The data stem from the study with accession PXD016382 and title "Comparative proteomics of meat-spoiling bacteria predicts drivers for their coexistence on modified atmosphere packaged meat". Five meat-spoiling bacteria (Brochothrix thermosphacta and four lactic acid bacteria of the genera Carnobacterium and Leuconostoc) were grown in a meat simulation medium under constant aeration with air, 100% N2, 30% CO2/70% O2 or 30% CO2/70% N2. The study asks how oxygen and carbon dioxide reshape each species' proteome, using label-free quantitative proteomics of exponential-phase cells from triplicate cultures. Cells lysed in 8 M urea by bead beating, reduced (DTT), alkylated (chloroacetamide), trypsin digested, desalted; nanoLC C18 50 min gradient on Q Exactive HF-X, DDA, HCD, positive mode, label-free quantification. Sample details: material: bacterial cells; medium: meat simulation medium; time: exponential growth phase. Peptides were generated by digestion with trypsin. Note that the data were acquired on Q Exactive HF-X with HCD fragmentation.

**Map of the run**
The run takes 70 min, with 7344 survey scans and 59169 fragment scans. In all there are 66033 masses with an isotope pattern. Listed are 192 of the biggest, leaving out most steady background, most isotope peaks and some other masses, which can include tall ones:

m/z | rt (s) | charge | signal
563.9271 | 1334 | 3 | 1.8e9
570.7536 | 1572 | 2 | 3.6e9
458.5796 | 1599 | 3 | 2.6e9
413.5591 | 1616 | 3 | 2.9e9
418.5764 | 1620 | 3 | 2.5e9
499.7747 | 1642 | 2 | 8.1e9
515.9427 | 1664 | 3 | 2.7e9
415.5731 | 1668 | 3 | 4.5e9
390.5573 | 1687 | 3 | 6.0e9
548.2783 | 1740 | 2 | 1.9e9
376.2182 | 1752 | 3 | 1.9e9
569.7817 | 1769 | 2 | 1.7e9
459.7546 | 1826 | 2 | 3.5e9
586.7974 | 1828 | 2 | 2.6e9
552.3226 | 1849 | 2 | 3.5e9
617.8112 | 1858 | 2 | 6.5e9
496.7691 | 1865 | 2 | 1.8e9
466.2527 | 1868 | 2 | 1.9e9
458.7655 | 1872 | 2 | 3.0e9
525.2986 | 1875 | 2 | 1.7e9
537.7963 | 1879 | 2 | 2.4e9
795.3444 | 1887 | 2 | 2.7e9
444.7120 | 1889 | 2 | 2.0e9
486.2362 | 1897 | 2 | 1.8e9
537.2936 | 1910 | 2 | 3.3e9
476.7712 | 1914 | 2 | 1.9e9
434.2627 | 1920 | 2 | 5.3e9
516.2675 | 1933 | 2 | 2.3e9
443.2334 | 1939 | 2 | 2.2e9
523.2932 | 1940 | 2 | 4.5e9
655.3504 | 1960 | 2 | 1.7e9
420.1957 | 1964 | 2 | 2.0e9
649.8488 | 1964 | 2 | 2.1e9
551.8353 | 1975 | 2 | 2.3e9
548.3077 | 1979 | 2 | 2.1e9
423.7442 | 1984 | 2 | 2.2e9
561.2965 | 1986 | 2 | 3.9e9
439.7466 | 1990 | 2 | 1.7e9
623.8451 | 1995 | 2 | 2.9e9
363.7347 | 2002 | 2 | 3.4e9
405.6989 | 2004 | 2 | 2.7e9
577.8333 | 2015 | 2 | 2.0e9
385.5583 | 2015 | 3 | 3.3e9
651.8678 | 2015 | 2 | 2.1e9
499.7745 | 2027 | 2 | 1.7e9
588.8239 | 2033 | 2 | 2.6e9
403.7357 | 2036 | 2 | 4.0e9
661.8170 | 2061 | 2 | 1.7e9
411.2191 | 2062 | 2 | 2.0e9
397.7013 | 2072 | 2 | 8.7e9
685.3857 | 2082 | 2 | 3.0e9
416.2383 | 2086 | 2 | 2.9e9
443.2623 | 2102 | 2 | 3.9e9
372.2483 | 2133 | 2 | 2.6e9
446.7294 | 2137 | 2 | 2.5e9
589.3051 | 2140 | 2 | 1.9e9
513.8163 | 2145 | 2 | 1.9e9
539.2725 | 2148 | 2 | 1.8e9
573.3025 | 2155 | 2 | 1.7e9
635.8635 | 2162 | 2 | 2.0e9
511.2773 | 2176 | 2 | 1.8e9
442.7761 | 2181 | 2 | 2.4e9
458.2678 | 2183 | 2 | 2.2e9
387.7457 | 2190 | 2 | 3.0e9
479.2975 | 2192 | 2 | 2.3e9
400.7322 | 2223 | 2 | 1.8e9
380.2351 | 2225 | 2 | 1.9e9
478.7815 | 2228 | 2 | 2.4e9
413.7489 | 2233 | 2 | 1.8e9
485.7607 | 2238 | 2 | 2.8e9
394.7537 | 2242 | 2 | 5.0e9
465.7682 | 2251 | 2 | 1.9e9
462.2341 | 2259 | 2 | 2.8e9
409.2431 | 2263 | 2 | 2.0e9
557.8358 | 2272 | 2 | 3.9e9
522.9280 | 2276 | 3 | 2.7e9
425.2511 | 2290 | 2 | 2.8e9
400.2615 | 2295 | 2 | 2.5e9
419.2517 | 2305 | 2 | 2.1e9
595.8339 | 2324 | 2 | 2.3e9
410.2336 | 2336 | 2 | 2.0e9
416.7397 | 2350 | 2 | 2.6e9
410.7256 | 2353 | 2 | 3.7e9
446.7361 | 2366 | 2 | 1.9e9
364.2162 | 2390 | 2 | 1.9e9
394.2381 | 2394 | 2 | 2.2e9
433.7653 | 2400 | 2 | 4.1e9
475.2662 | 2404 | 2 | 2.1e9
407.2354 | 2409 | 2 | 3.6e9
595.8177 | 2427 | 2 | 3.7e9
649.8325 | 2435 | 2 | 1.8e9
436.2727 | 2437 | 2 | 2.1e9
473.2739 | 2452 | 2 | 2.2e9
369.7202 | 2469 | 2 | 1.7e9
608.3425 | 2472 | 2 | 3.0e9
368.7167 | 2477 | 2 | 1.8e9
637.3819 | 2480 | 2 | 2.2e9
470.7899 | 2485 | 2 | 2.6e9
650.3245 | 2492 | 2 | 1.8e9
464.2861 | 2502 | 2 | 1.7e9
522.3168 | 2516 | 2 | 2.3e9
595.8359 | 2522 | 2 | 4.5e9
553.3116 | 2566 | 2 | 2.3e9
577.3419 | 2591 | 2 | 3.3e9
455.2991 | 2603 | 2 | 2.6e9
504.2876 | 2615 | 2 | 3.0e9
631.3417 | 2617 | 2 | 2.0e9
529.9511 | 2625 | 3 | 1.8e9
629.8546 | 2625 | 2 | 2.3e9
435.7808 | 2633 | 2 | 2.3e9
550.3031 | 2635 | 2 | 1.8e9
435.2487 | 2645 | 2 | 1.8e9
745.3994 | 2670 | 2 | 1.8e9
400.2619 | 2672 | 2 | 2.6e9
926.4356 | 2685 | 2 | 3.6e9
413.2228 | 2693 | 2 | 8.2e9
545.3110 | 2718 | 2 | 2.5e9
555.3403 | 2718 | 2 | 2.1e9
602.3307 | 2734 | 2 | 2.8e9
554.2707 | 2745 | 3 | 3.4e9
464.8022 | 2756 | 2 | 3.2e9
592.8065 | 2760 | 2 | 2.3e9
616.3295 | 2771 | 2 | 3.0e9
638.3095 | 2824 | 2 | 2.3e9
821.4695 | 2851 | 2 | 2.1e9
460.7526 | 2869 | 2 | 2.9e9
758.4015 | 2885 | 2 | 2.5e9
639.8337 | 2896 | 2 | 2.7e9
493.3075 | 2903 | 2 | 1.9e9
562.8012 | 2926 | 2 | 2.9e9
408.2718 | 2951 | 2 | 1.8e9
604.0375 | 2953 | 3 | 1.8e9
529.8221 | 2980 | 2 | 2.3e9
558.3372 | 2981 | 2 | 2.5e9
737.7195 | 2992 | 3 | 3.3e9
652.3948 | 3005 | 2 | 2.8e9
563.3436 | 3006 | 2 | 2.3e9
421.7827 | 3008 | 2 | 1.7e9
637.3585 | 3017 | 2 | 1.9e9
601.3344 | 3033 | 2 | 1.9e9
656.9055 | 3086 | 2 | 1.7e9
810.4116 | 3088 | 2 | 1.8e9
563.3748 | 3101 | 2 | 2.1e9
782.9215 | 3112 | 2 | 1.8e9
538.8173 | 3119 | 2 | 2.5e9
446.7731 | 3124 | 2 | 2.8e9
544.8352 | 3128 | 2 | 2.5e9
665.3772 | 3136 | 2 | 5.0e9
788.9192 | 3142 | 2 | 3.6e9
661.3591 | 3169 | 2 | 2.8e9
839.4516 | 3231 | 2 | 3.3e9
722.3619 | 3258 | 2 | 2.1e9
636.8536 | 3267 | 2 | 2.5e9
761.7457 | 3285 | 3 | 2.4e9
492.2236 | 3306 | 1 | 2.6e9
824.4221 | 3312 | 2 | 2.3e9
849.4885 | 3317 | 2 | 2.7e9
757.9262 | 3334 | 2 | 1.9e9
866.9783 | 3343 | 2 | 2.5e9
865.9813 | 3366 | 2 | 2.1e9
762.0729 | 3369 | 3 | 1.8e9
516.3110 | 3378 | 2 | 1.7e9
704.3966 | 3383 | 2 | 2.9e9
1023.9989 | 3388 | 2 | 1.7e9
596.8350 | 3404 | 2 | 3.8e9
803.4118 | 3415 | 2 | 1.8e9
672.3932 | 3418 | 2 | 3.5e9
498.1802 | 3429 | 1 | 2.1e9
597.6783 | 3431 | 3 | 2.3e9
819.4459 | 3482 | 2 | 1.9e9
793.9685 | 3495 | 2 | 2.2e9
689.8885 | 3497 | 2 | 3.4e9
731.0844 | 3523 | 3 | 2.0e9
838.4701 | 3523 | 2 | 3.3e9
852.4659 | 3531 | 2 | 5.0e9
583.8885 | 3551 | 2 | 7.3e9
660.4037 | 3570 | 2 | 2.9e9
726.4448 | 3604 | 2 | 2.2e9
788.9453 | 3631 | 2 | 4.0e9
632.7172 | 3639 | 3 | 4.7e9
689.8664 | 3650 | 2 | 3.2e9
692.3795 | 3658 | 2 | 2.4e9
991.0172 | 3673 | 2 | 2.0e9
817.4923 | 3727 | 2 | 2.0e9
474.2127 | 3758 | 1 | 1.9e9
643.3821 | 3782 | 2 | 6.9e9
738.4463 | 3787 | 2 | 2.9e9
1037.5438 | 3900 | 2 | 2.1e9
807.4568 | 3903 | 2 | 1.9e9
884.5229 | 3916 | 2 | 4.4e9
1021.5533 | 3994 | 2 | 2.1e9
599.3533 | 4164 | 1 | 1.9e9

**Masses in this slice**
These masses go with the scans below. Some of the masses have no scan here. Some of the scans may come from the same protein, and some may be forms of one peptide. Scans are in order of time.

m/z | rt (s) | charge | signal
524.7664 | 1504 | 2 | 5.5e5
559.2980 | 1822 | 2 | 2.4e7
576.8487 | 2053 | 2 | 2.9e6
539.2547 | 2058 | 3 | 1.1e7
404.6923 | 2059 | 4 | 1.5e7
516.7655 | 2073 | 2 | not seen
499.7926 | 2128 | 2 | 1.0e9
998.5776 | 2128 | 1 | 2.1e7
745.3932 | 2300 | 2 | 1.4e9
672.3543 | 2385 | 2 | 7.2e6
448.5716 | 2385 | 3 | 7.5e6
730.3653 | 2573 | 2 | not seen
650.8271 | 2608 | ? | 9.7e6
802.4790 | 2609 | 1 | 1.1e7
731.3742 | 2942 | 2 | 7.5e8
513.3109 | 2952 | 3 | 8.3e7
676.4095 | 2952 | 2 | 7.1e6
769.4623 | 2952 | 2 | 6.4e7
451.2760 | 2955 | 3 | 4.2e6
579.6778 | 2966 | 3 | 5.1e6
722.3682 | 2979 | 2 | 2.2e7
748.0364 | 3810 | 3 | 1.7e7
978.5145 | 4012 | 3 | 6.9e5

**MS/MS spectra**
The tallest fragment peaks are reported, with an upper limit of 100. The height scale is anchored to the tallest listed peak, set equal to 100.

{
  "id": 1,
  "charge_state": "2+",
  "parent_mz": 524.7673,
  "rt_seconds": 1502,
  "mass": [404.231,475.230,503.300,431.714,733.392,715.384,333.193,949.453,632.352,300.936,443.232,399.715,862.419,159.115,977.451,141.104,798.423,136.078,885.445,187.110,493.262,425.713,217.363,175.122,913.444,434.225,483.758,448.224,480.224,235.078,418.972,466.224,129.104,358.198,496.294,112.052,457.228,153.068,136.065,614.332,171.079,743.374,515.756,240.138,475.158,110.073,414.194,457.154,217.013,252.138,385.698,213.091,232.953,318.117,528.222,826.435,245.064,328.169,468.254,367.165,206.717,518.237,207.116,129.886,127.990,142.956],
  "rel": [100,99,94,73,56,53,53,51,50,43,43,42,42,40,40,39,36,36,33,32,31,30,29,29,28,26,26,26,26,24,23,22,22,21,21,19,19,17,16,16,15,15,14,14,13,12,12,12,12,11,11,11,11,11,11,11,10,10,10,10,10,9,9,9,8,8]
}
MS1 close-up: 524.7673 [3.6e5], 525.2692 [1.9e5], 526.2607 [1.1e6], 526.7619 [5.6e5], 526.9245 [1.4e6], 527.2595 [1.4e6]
Assignment: VSM(+15.99)T(-18.01)EVAGTR
Confidence in the match: 0.65
Could also be: VSM(+15.99)TE(-18.01)VAGTR, probability 0.25
Source protein: Pyruvate kinase (pyk, A0A1D2LXA8)
Fragment annotation (top candidate): a2 (159.115) | y1 (175.122) | b2 (187.110) | internal-T(-18.01)E (213.091) | internal-SM(+15.99) (235.078) | internal-SM(+15.99)T(-18.01) (318.117) | y3 (333.193) | y7++ (358.198) | y8-CH4SO++ (399.715) | y4 (404.231) | y8++ (431.714) | y9-CH4SO++ (443.232) | y9-H2O++ (466.224) | y9++ (475.230) | y5 (503.300) | prec-H2O++ (515.756) | b5-H2O (528.222) | y6-H2O (614.332) | y7 (715.384) | y8-CH4SO (798.423) | y8 (862.419) | y9 (949.453)

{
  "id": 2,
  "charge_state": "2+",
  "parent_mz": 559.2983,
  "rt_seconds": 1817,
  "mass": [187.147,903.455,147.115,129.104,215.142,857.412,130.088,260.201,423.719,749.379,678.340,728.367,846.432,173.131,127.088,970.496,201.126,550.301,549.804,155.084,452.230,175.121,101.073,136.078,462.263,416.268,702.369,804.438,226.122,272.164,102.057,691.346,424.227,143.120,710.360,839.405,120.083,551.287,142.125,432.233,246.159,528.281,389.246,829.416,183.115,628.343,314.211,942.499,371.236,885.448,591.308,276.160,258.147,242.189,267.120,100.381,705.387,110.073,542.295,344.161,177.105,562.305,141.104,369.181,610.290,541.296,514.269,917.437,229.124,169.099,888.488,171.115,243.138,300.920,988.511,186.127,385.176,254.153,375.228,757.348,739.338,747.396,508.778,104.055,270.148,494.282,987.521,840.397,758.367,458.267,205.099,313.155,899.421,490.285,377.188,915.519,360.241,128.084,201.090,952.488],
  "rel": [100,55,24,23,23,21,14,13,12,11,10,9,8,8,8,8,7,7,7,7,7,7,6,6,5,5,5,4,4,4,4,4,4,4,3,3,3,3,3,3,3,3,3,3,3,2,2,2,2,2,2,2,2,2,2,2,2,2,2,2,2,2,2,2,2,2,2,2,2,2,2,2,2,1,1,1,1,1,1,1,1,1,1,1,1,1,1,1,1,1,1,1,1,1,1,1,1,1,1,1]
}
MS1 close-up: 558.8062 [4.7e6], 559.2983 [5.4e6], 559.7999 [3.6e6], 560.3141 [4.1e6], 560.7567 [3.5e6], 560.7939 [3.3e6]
Assignment: TIGPASESVEK
Confidence in the match: 0.99
Source protein: Pyruvate kinase (pyk, A0A1D2LXA8)
Fragment annotation: immonium E (102.057) | internal-GP-CO (127.088) | y1-H2O (129.104) | y1-NH3 (130.088) | internal-PA-CO (141.104) | internal-IG-CO (143.120) | y1 (147.115) | internal-GP (155.084) | internal-PA (169.099) | internal-IG (171.115) | a2 (187.147) | internal-VE-CO (201.126) | b2 (215.142) | internal-GPA (226.122) | internal-VE (229.124) | b3-H2O (254.153) | y2-H2O (258.147) | b3 (272.164) | y2 (276.160) | internal-GPAS (313.155) | y3 (375.228) | internal-PASE (385.176) | y8++ (423.719) | y9++ (452.230) | y4 (462.263) | y10++ (508.778) | y5 (591.308) | y6 (678.340) | y7 (749.379) | y8 (846.432) | y9-H2O (885.448) | y9 (903.455)

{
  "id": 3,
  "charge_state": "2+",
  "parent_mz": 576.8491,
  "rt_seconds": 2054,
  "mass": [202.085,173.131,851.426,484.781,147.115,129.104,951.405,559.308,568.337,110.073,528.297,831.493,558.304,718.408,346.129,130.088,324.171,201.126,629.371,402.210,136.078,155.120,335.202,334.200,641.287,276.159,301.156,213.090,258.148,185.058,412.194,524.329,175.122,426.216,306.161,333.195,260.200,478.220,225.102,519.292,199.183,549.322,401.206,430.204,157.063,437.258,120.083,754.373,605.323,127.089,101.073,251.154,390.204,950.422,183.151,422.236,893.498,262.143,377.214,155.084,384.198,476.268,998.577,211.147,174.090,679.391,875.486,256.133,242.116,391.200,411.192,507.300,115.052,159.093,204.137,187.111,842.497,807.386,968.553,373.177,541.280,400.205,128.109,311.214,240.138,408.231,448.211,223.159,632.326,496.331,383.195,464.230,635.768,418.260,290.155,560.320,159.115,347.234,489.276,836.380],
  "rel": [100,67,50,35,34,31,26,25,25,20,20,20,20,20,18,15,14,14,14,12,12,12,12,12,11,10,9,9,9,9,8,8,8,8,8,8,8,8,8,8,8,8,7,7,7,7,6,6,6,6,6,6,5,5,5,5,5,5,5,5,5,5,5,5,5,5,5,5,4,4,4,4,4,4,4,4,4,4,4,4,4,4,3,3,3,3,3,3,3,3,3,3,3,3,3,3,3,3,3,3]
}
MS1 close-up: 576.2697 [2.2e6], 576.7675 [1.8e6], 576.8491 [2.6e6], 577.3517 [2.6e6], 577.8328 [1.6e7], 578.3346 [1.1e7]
Assignment: (+26.02)-KGVNVPNASIK
Confidence in the match: 0.80
Source protein: Pyruvate kinase (pyk, A0A1D2LXA8), if the peptide is right
Fragment annotation: y1-H2O (129.104) | y1-NH3 (130.088) | y1 (147.115) | b1 (155.120) | y5-NH3++ (258.148) | y2 (260.200) | b3 (311.214) | y3 (347.234) | b4-NH3 (408.231) | a5 (496.331) | b5-NH3 (507.300) | b5 (524.329) | prec-NH3++ (568.337) | y6 (629.371) | b9-H2O (875.486) | b9 (893.498) | y10 (998.577)

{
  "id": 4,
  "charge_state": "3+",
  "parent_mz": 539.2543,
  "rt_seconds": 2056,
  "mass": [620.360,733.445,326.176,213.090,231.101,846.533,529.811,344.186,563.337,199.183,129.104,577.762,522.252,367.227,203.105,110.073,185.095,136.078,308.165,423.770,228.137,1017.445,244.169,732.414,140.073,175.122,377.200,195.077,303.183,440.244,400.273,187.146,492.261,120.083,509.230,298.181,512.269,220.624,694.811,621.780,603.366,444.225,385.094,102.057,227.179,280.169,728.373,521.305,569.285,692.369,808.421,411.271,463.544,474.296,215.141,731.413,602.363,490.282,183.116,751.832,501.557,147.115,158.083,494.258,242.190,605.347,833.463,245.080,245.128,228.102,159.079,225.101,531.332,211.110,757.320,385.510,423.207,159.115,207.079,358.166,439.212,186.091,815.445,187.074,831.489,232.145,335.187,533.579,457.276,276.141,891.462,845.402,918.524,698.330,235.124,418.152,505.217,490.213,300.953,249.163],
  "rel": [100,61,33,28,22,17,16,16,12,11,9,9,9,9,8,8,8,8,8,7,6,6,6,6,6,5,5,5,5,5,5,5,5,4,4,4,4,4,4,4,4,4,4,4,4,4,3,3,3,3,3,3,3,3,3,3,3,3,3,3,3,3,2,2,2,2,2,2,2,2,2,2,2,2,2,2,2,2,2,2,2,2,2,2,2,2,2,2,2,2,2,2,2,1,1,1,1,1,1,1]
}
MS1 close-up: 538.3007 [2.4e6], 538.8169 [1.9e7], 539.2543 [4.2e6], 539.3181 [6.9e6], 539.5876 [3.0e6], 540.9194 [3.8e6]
Assignment: LNFSHGDFEEHGAR
Confidence in the match: 0.90
Source protein: Pyruvate kinase (pyk, A0A1D2LXA8)
Fragment annotation: immonium E (102.057) | immonium H (110.073) | immonium F (120.083) | y1 (175.122) | b2-NH3 (211.110) | y4++ (220.624) | b2 (228.137) | y5-H2O++ (276.141) | y3 (303.183) | y7++ (423.207) | y4 (440.244) | b4-H2O (444.225) | y12+++ (463.544) | y13+++ (501.557) | y9++ (509.230) | prec-NH3+++ (533.579) | y5 (569.285) | y10++ (577.762) | y12++ (694.811) | y6 (698.330) | y13++ (751.832) | y7 (845.402) | y9 (1017.445)
Apparently also in the isolation window: ETIIGYRPK, charge 2, m/z 538.82; its peaks: y1 (147.115) | b2 (231.101) | y2 (244.169) | b3 (344.186) | y3 (400.273) | y4 (563.337) | y5 (620.360) | y6 (733.445) | b7 (833.463) | y7 (846.533)

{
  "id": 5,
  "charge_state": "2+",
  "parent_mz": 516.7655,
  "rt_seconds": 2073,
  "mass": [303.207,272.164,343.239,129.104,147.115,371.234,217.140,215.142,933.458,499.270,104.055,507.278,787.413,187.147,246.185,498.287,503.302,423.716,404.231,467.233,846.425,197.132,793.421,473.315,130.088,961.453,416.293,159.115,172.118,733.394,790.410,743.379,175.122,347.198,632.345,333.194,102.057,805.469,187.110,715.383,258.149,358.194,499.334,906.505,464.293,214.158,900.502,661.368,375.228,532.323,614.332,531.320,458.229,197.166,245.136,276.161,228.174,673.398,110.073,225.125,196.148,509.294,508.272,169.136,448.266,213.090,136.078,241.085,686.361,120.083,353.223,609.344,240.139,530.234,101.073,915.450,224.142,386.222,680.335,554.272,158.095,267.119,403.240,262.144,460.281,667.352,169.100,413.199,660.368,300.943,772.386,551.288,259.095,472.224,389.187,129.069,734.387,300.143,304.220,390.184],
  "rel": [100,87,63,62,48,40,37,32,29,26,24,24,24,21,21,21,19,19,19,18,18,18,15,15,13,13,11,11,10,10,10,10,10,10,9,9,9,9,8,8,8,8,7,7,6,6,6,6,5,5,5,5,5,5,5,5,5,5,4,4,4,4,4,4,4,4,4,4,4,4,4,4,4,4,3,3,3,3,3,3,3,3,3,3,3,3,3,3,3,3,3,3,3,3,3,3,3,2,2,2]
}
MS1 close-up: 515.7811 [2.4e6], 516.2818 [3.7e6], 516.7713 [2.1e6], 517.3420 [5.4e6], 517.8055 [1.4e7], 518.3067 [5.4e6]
Assignment: VSMT(-18.01)EVAGTR
Confidence in the match: 0.75
Source protein: Pyruvate kinase (pyk, A0A1D2LXA8), if the peptide is right
Fragment annotation: immonium E (102.057) | immonium M (104.055) | y1-NH3 (158.095) | a2 (159.115) | b2-H2O (169.100) | y1 (175.122) | b2 (187.110) | b3-H2O (300.143) | y3 (333.194) | y7++ (358.194) | y4-H2O (386.222) | y4 (404.231) | y8++ (423.716) | y9-H2O++ (458.229) | y9++ (467.233) | y5 (503.302) | b5 (530.234) | y6-H2O (614.332) | y6 (632.345) | y7 (715.383) | y8 (846.425) | y9-H2O (915.450) | y9 (933.458)

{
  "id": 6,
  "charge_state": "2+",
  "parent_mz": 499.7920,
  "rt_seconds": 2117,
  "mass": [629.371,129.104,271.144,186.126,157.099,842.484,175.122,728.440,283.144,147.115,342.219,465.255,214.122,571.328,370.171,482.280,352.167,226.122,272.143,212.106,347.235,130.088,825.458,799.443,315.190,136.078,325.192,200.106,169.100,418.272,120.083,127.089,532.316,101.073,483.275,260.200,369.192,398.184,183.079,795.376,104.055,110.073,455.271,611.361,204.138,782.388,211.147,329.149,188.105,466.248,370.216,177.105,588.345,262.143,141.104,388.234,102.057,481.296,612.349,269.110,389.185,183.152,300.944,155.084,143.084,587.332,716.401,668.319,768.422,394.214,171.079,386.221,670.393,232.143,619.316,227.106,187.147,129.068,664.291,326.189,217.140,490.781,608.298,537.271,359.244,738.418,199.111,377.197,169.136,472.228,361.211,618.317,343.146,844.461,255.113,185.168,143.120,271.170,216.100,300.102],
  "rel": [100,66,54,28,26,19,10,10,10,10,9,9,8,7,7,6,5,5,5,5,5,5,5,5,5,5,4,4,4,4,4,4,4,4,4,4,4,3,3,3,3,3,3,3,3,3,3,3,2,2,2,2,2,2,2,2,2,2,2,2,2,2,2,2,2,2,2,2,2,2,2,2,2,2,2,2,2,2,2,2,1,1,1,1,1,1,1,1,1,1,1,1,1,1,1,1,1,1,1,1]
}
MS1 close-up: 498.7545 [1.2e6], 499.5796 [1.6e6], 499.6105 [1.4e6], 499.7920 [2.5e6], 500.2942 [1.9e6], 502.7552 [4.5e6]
Assignment: GVNVPNASIK
Confidence in the match: 0.99
Source protein: Pyruvate kinase (pyk, A0A1D2LXA8)
Fragment annotation: a2 (129.104) | y1-NH3 (130.088) | y1 (147.115) | b2 (157.099) | internal-VN-CO (186.126) | internal-PN (212.106) | internal-VN (214.122) | y2 (260.200) | b3 (271.144) | internal-PNA (283.144) | y6++ (315.190) | a4 (342.219) | y3 (347.235) | b4 (370.216) | y4 (418.272) | prec-H2O++ (490.781) | y5 (532.316) | y6-H2O (611.361) | y6-NH3 (612.349) | y6 (629.371) | y7 (728.440) | y8-NH3 (825.458) | y8 (842.484)

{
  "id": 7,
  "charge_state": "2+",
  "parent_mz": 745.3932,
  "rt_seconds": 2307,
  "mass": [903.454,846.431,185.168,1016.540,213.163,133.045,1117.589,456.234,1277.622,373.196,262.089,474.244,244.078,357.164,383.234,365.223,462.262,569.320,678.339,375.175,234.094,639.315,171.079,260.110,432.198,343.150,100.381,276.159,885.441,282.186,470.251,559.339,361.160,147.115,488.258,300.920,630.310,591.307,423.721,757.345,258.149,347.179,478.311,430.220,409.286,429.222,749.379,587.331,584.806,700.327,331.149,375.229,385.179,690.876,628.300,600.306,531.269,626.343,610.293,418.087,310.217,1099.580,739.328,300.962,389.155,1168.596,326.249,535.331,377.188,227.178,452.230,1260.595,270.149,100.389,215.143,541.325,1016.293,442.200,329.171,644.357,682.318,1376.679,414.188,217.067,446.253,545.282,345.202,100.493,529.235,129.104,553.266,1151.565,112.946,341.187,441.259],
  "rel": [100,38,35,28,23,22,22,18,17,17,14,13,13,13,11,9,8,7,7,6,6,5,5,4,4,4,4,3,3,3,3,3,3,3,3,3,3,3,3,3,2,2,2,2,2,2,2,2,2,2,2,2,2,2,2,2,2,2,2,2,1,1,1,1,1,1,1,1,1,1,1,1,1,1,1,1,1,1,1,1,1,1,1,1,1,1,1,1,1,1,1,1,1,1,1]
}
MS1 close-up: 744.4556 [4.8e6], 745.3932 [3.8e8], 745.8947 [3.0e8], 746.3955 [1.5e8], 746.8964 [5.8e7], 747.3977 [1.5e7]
Compared with scan 2, the neutral mass is about 372.19 Da heavier. Shared peaks include that scan's y4, y5, y6, y7, y8, y8++, y9 and y9++. Moved by the same mass: that scan's b2 to 587.331 (b5 here), b3 to 644.357 (b6 here).
Assignment: IVC(+57.02)TIGPASESVEK
Confidence in the match: 0.99
Source protein: Pyruvate kinase (pyk, A0A1D2LXA8)
Fragment annotation: y1-H2O (129.104) | immonium C(cam) (133.045) | y1 (147.115) | a2 (185.168) | b2 (213.163) | internal-TI (215.143) | internal-C(+57.02)T-CO (234.094) | internal-C(+57.02)T-H2O (244.078) | y2-H2O (258.149) | internal-VC(+57.02) (260.110) | internal-C(+57.02)T (262.089) | y2 (276.159) | internal-VC(+57.02)T-H2O (343.150) | a3 (345.202) | internal-C(+57.02)TI-H2O (357.164) | internal-VC(+57.02)T (361.160) | b3 (373.196) | internal-C(+57.02)TI (375.175) | y3 (375.229) | internal-PASE (385.179) | y8++ (423.721) | internal-C(+57.02)TIG (432.198) | a4 (446.253) | y9++ (452.230) | b4-H2O (456.234) | y4 (462.262) | b4 (474.244) | a5 (559.339) | b5-H2O (569.320) | b5 (587.331) | y5 (591.307) | b6-H2O (626.343) | y12-H2O++ (630.310) | y12++ (639.315) | b6 (644.357) | y6 (678.339) | y7 (749.379) | y8 (846.431) | y9-H2O (885.441) | y9 (903.454) | y10 (1016.540) | y11-H2O (1099.580) | y11 (1117.589) | y12-NH3 (1260.595) | y12 (1277.622)

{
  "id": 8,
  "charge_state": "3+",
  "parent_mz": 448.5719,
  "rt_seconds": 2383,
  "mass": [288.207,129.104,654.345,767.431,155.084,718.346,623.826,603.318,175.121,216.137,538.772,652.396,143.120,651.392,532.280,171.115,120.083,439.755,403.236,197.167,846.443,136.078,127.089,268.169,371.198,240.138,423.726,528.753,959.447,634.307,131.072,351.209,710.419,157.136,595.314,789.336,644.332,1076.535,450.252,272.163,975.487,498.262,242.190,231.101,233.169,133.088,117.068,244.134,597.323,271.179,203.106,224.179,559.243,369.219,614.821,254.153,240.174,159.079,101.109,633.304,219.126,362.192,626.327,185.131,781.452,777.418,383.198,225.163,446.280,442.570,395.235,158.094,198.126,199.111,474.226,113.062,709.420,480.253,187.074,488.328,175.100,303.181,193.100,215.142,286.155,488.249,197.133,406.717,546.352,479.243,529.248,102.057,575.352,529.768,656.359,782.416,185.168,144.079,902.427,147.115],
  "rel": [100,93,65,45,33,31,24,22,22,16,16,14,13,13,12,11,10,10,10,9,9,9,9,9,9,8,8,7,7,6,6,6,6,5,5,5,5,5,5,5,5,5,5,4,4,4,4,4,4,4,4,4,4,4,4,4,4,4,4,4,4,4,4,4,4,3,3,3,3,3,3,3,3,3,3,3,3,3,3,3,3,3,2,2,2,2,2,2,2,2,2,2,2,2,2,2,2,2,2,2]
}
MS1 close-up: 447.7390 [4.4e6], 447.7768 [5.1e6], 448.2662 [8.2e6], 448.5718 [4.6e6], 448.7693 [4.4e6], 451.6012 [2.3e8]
Assignment: PGITEKDAEDIR
Confidence in the match: 0.99
Source protein: Pyruvate kinase (pyk, A0A1D2LXA8)
Fragment annotation: immonium K (101.109) | immonium E (102.057) | a2 (127.089) | internal-GI-CO (143.120) | b2 (155.084) | y1-NH3 (158.094) | internal-DA-CO (159.079) | internal-GI (171.115) | y1 (175.121) | internal-DA (187.074) | internal-IT-H2O (197.133) | internal-TE-CO (203.106) | internal-IT (215.142) | internal-KD-CO (216.137) | internal-TE (231.101) | a3 (240.174) | internal-KD (244.134) | internal-GIT-H2O (254.153) | b3 (268.169) | y2-NH3 (271.179) | internal-GIT (272.163) | y2 (288.207) | b4-H2O (351.209) | b7-H2O++ (362.192) | b4 (369.219) | b7++ (371.198) | y3 (403.236) | b8++ (406.717) | y7++ (423.726) | prec-H2O+++ (442.570) | internal-TEKD (474.226) | y8-H2O++ (479.243) | b5-H2O (480.253) | y8++ (488.249) | b5 (498.262) | b10++ (528.753) | y9-H2O++ (529.768) | y4 (532.280) | y9++ (538.772) | y10++ (595.314) | y5 (603.318) | y11-H2O++ (614.821) | y11++ (623.826) | y6 (718.346) | y7 (846.443) | y8 (975.487) | y9 (1076.535)

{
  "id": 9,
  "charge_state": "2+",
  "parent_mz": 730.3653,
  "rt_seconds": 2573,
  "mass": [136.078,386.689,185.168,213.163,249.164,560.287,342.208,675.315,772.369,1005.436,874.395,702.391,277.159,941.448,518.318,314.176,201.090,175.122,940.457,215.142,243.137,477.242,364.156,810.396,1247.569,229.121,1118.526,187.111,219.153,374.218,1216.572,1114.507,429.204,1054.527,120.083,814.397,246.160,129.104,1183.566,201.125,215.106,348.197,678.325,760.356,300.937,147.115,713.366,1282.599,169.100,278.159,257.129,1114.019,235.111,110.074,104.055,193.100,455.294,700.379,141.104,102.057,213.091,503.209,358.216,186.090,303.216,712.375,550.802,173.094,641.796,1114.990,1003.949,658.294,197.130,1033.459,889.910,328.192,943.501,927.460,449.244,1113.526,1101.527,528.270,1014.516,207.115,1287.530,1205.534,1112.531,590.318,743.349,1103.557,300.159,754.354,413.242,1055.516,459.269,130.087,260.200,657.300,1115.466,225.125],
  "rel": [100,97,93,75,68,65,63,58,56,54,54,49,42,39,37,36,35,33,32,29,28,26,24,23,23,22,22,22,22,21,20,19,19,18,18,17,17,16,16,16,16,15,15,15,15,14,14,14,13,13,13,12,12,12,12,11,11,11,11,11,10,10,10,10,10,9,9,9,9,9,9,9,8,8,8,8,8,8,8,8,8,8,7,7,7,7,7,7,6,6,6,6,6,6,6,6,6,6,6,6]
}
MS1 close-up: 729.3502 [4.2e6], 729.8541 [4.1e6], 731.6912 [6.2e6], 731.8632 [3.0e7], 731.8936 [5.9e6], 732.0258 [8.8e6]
Assignment: LVELMNN(-17.03)GM(+15.99)NVAR
Confidence in the match: 0.55
Could also be: LVELMNNGM(+15.99)N(-17.03)VAR, probability 0.15
Source protein: Pyruvate kinase (pyk, A0A1D2LXA8), if the peptide is right
Fragment annotation (top candidate): immonium E (102.057) | immonium M (104.055) | y1 (175.122) | a2 (185.168) | b2 (213.163) | y2 (246.160) | b3 (342.208) | b4 (455.294) | y4 (459.269) | b6 (700.379) | y7 (760.356) | y8-CH4SO (810.396) | y8 (874.395) | y9 (1005.436) | y10-CH4SO (1054.527) | y10 (1118.526) | y11-CH4SO (1183.566) | y11 (1247.569)

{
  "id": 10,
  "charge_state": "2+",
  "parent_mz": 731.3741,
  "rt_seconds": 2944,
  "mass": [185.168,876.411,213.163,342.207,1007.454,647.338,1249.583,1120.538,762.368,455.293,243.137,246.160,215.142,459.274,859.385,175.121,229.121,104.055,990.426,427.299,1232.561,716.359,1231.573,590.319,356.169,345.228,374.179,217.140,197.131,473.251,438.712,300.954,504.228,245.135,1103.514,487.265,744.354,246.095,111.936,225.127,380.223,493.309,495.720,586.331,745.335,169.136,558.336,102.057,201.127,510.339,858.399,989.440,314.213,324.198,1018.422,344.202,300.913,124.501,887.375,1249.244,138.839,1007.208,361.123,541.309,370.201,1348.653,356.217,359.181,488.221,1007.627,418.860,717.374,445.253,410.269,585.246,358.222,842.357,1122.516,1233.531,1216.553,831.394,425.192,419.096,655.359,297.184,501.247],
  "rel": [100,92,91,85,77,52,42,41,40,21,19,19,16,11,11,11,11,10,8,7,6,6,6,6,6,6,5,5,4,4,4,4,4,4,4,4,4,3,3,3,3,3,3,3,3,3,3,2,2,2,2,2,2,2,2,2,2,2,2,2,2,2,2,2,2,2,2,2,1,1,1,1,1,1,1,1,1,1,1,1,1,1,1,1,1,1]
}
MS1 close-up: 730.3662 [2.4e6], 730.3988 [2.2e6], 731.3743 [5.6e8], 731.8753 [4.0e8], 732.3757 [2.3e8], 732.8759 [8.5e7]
Assignment: LVELMNN(+0.98)GMNVAR
Confidence in the match: 0.99
Source protein: Pyruvate kinase (pyk, A0A1D2LXA8)
Fragment annotation: immonium E (102.057) | immonium M (104.055) | y1 (175.121) | a2 (185.168) | internal-VE-CO (201.127) | b2 (213.163) | internal-EL-CO (215.142) | internal-LM-CO (217.140) | internal-EL-H2O (225.127) | internal-VE (229.121) | internal-EL (243.137) | internal-LM (245.135) | internal-MN (246.095) | y2 (246.160) | a3 (314.213) | b3-H2O (324.198) | b3 (342.207) | y3 (345.228) | internal-ELM-H2O (356.169) | internal-LMN (359.181) | internal-MNN(+0.98) (361.123) | internal-ELM (374.179) | a4 (427.299) | y8++ (438.712) | b4 (455.293) | y4 (459.274) | internal-VELM (473.251) | internal-ELMN (488.221) | y9-NH3++ (495.720) | y9++ (504.228) | a5 (558.336) | b5 (586.331) | y5 (590.319) | y6 (647.338) | y7-NH3 (745.335) | y7 (762.368) | y8-NH3 (859.385) | y8 (876.411) | y9-NH3 (990.426) | y9 (1007.454) | y10-NH3 (1103.514) | y10 (1120.538) | y11-H2O (1231.573) | y11-NH3 (1232.561) | y11 (1249.583) | y12 (1348.653)

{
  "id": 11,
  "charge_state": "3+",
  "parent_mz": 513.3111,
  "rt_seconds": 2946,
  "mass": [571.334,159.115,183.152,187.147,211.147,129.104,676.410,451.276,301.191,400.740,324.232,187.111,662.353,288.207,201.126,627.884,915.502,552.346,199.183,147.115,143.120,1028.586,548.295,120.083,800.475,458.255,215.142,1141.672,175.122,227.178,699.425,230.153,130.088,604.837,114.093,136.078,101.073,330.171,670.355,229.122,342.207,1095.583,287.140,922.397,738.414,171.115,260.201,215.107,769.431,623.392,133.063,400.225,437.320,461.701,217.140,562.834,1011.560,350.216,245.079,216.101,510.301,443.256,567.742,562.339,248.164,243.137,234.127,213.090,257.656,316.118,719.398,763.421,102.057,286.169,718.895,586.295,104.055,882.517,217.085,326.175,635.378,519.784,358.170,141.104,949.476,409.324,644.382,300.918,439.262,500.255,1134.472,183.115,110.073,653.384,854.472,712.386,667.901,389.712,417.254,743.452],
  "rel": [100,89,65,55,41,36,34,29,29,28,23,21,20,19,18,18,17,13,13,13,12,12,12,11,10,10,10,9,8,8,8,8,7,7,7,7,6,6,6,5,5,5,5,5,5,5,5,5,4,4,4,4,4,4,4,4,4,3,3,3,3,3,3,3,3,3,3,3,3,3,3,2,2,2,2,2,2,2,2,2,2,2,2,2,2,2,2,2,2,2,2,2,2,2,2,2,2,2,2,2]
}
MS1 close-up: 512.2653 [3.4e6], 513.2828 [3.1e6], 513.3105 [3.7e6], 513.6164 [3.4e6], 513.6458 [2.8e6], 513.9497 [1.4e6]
Assignment: SVPILLDTKGPEIR
Confidence in the match: 0.99
Source protein: Pyruvate kinase (pyk, A0A1D2LXA8)
Fragment annotation: immonium E (102.057) | a2 (159.115) | y1 (175.122) | b2 (187.111) | y4++ (257.656) | y5++ (286.169) | y2 (288.207) | internal-PIL (324.232) | internal-LDT (330.171) | internal-LLD (342.207) | y6++ (350.216) | y3-NH3 (400.225) | y7++ (400.740) | y3 (417.254) | internal-PILL (437.320) | internal-LLDT (443.256) | y12+++ (451.276) | y8++ (458.255) | internal-PILLD (552.346) | y10-H2O++ (562.339) | y11++ (627.884) | y12-NH3++ (667.901) | y12++ (676.410) | y6 (699.425) | y7 (800.475) | y8 (915.502) | y9-NH3 (1011.560) | y9 (1028.586) | y10 (1141.672)

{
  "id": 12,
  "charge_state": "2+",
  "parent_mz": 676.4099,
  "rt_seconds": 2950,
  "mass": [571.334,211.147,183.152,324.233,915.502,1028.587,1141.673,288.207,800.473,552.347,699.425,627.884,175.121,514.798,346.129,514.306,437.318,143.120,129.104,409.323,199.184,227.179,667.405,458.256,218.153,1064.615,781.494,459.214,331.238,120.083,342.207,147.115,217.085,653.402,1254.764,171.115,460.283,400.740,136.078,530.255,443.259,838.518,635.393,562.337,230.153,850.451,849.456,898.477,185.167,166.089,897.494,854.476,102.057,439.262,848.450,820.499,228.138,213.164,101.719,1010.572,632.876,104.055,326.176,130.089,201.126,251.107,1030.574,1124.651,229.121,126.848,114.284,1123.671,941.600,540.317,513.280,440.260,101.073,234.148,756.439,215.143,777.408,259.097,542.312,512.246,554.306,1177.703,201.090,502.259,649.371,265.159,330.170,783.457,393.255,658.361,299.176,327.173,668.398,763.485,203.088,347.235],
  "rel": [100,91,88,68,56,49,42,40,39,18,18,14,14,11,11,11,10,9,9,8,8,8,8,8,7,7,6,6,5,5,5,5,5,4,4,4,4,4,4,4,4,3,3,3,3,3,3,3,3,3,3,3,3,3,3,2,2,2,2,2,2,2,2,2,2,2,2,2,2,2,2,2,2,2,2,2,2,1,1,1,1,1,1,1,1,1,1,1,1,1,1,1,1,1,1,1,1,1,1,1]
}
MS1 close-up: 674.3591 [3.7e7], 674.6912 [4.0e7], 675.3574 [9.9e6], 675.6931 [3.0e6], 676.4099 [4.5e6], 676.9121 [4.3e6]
Compared with scan 11, the neutral mass is about 186.11 Da lighter. The two peak together, so the shorter may have broken off the longer in the ion source. The peaks in common include scan 11's y6, y7, y7++, y8, y8++, y9, y10 and y11++.
Assignment: PILLDTKGPEIR
Confidence in the match: 0.99
Source protein: Pyruvate kinase (pyk, A0A1D2LXA8)
Fragment annotation: immonium E (102.057) | y1 (175.121) | a2 (183.152) | internal-IL-CO (199.184) | internal-LD-CO (201.126) | b2 (211.147) | internal-DT (217.085) | internal-IL (227.179) | internal-LD (229.121) | internal-TK (230.153) | y2 (288.207) | b3 (324.233) | internal-LDT (330.170) | internal-LLD (342.207) | y7++ (400.740) | a4 (409.323) | b4 (437.318) | internal-LLDT (443.259) | y8++ (458.256) | y4 (514.306) | y9++ (514.798) | b5 (552.347) | y5-NH3 (554.306) | y10-H2O++ (562.337) | y11++ (627.884) | b6 (653.402) | prec-H2O++ (667.405) | y6 (699.425) | b7-H2O (763.485) | b7 (781.494) | y7 (800.473) | b8-H2O (820.499) | b8 (838.518) | y8-H2O (897.494) | y8-NH3 (898.477) | y8 (915.502) | y9-H2O (1010.572) | y9 (1028.587) | b10 (1064.615) | y10-H2O (1123.671) | y10-NH3 (1124.651) | y10 (1141.673) | b11 (1177.703) | y11 (1254.764)

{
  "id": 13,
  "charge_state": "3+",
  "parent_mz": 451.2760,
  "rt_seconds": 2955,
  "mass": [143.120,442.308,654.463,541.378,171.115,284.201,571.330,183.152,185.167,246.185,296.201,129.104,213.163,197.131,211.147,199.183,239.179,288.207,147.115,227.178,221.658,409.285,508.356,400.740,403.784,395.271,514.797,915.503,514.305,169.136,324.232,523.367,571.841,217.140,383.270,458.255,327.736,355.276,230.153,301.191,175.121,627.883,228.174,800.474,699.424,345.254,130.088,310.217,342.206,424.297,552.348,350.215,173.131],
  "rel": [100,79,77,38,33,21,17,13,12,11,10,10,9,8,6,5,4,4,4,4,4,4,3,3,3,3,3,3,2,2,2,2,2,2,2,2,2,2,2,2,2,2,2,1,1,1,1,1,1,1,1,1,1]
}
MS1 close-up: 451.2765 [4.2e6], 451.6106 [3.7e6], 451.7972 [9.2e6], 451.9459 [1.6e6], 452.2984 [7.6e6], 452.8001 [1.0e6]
Same neutral mass as scan 12, at another charge and at about the same time. Shared peaks include that scan's y4, y6, y7, y7++, y8, y8++, y9++ and y11++.
Assignment: PILLDTKGPEIR
Confidence in the match: 0.90
Source protein: Pyruvate kinase (pyk, A0A1D2LXA8)
Fragment annotation: y1 (175.121) | a2 (183.152) | b2 (211.147) | y2 (288.207) | b3 (324.232) | y6++ (350.215) | y7++ (400.740) | y8++ (458.255) | y4 (514.305) | y9++ (514.797) | b5 (552.348) | y5 (571.330) | y11++ (627.883) | y6 (699.424) | y7 (800.474) | y8 (915.503)

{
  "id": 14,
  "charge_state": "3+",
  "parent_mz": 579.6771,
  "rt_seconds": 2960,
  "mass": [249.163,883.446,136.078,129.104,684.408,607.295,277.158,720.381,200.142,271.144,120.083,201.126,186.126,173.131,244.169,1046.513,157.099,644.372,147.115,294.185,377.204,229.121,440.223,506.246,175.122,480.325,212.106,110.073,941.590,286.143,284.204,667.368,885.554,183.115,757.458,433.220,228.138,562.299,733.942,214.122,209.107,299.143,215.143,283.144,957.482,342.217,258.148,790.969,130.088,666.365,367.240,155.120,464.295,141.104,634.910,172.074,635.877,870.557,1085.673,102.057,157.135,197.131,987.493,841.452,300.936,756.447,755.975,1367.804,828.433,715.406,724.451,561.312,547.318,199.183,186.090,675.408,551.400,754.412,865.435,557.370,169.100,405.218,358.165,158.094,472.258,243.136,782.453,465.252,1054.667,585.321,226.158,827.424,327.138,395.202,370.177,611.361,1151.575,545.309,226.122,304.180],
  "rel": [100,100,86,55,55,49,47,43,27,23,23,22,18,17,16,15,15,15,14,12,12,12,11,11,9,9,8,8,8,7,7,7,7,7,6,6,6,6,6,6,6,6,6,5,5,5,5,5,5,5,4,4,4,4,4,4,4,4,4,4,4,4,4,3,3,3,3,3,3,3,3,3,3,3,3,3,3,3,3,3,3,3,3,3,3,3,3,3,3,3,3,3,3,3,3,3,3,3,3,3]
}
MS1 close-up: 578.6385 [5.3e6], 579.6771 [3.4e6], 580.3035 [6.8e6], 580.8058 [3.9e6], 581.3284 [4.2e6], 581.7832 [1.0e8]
Relative to scan 6, the neutral mass is about 738.44 Da heavier. Shared peaks include scan 6's b2, b3 and y1. Moved by the same mass, divided by the ion's charge: scan 6's y3 to 1085.673 (y10 here), y6 to 1367.804 (y13 here), y6++ to 684.408 (y13++ here).
Assignment: GVNVPNASIKLPGITEK
Confidence in the match: 0.99
Source protein: Pyruvate kinase (pyk, A0A1D2LXA8)
Fragment annotation: immonium E (102.057) | a2 (129.104) | y1-NH3 (130.088) | y1 (147.115) | b2 (157.099) | y2-H2O (258.148) | b3 (271.144) | internal-PNA (283.144) | internal-PNAS (370.177) | y3 (377.204) | y5 (547.318) | internal-PNASIK (611.361) | y12++ (635.877) | y6 (644.372) | y13-H2O++ (675.408) | y13++ (684.408) | y14++ (733.942) | y7 (757.458) | y15-NH3++ (782.453) | y15++ (790.969) | y8 (885.554) | y10 (1085.673) | y13 (1367.804)
Apparently also in the isolation window: LYYLTEAMR, charge 2, m/z 580.30; its peaks: y1 (175.122) | b2 (277.158) | b3 (440.223) | y4 (506.246) | y5 (607.295) | y6 (720.381) | y7 (883.446) | y8 (1046.513)

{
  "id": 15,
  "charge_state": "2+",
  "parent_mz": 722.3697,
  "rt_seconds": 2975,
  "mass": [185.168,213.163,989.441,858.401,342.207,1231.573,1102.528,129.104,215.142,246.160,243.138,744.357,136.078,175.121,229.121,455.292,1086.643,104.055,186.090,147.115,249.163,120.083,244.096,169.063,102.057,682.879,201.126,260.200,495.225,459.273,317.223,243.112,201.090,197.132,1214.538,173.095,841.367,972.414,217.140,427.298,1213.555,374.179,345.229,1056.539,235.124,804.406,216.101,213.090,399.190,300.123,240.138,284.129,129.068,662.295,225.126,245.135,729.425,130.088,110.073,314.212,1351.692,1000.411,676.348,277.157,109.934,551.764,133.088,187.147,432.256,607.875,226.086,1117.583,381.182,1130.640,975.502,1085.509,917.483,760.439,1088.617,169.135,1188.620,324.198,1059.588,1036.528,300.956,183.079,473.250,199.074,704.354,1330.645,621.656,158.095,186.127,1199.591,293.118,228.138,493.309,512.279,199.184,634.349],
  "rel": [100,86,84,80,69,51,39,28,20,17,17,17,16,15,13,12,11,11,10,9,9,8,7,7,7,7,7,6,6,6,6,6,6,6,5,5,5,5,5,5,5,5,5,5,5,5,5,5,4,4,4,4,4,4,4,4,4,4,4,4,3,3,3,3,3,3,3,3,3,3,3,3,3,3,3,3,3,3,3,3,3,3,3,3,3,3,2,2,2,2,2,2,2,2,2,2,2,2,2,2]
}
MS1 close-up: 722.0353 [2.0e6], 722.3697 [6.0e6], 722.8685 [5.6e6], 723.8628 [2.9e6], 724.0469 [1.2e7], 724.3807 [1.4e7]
Against scan 10, the neutral mass is about 18.01 Da lighter. The peaks in common include scan 10's b2, b3, b4, y1, y2, y3 and y4. Moved by the same mass, divided by the ion's charge: scan 10's y7 to 744.357, y8 to 858.401, y9 to 989.441, y9++ to 495.225, y10 to 1102.528.
Assignment: LVELMNN(-17.03)GMNVAR
Confidence in the match: 0.65
Source protein: Pyruvate kinase (pyk, A0A1D2LXA8), if the peptide is right
Fragment annotation: immonium E (102.057) | immonium M (104.055) | y1-NH3 (158.095) | y1 (175.121) | a2 (185.168) | internal-VE-CO (201.126) | b2 (213.163) | internal-EL-CO (215.142) | internal-LM-CO (217.140) | internal-EL-H2O (225.126) | internal-VE (229.121) | internal-EL (243.138) | internal-LM (245.135) | y2 (246.160) | a3 (314.212) | b3-H2O (324.198) | b3 (342.207) | y3 (345.229) | internal-ELM (374.179) | a4 (427.298) | b4 (455.292) | y4 (459.273) | internal-VELM (473.250) | y9++ (495.225) | y10++ (551.764) | y7 (744.357) | y8-NH3 (841.367) | y8 (858.401) | y9-NH3 (972.414) | y9 (989.441) | y10-NH3 (1085.509) | y10 (1102.528) | y11-H2O (1213.555) | y11-NH3 (1214.538) | y11 (1231.573) | y12 (1330.645)

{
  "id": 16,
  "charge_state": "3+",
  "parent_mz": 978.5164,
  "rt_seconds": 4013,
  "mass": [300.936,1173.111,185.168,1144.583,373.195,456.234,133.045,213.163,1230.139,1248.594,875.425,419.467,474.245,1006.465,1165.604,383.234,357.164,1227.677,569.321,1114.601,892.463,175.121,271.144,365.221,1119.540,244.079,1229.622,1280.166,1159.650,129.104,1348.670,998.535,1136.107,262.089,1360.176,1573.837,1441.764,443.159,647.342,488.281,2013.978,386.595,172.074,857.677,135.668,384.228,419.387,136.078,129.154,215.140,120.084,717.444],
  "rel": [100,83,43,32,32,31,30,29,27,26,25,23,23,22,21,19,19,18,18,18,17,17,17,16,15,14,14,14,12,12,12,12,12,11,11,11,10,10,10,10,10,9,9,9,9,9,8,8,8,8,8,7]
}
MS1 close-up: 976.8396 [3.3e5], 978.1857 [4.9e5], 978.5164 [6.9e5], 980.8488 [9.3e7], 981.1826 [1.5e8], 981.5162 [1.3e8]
Assignment: IVC(+57.02)TIGPASESVEKLVELMNNGMNVAR selected as M+2
Confidence in the match: 0.90
Source protein: Pyruvate kinase (pyk, A0A1D2LXA8)
Fragment annotation: immonium C(cam) (133.045) | y1 (175.121) | a2 (185.168) | b2 (213.163) | b3 (373.195) | b4-H2O (456.234) | b4 (474.245) | b5-H2O (569.321) | y6 (647.342) | y8 (875.425) | y9 (1006.465) | y10 (1119.540) | y21++ (1144.583) | y22++ (1173.111) | y23++ (1229.622) | y11 (1248.594) | y24++ (1280.166) | y25++ (1360.176)

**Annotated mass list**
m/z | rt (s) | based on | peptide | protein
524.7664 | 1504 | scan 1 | VSM(+15.99)T(-18.01)EVAGTR (site uncertain) | pyk
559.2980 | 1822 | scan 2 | TIGPASESVEK | pyk
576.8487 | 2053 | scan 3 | (+26.02)-KGVNVPNASIK (uncertain) | pyk, if the peptide is right
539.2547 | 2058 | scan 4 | LNFSHGDFEEHGAR | pyk
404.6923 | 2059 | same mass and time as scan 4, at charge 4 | LNFSHGDFEEHGAR | pyk
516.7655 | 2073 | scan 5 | VSMT(-18.01)EVAGTR (uncertain) | pyk, if the peptide is right
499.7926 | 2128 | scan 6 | GVNVPNASIK | pyk
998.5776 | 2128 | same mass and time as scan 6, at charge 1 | GVNVPNASIK | pyk
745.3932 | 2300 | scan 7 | IVC(+57.02)TIGPASESVEK | pyk
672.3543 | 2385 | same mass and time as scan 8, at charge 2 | PGITEKDAEDIR | pyk
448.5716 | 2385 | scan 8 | PGITEKDAEDIR | pyk
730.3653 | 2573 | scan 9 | LVELMNN(-17.03)GM(+15.99)NVAR (uncertain) | pyk, if the peptide is right
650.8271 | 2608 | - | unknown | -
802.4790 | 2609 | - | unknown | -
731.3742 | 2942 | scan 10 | LVELMNN(+0.98)GMNVAR | pyk
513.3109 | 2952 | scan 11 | SVPILLDTKGPEIR | pyk
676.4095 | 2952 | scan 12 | PILLDTKGPEIR | pyk
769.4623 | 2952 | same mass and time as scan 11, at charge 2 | SVPILLDTKGPEIR | pyk
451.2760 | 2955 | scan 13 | PILLDTKGPEIR | pyk
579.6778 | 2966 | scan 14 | GVNVPNASIKLPGITEK | pyk
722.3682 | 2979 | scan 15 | LVELMNN(-17.03)GMNVAR (uncertain) | pyk, if the peptide is right
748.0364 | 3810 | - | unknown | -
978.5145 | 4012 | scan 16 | IVC(+57.02)TIGPASESVEKLVELMNNGMNVAR selected as M+2 | pyk

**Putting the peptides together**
- Scans 1, 2, 4, 6, 7, 8, 10, 11, 12, 13, 14 and 16: 11 peptides of Pyruvate kinase (pyk, A0A1D2LXA8). These scans cover residues 6-46, 60-73, 93-102 and 158-180 of its 474 residues. Scans 3, 5, 9 and 15 may belong here too.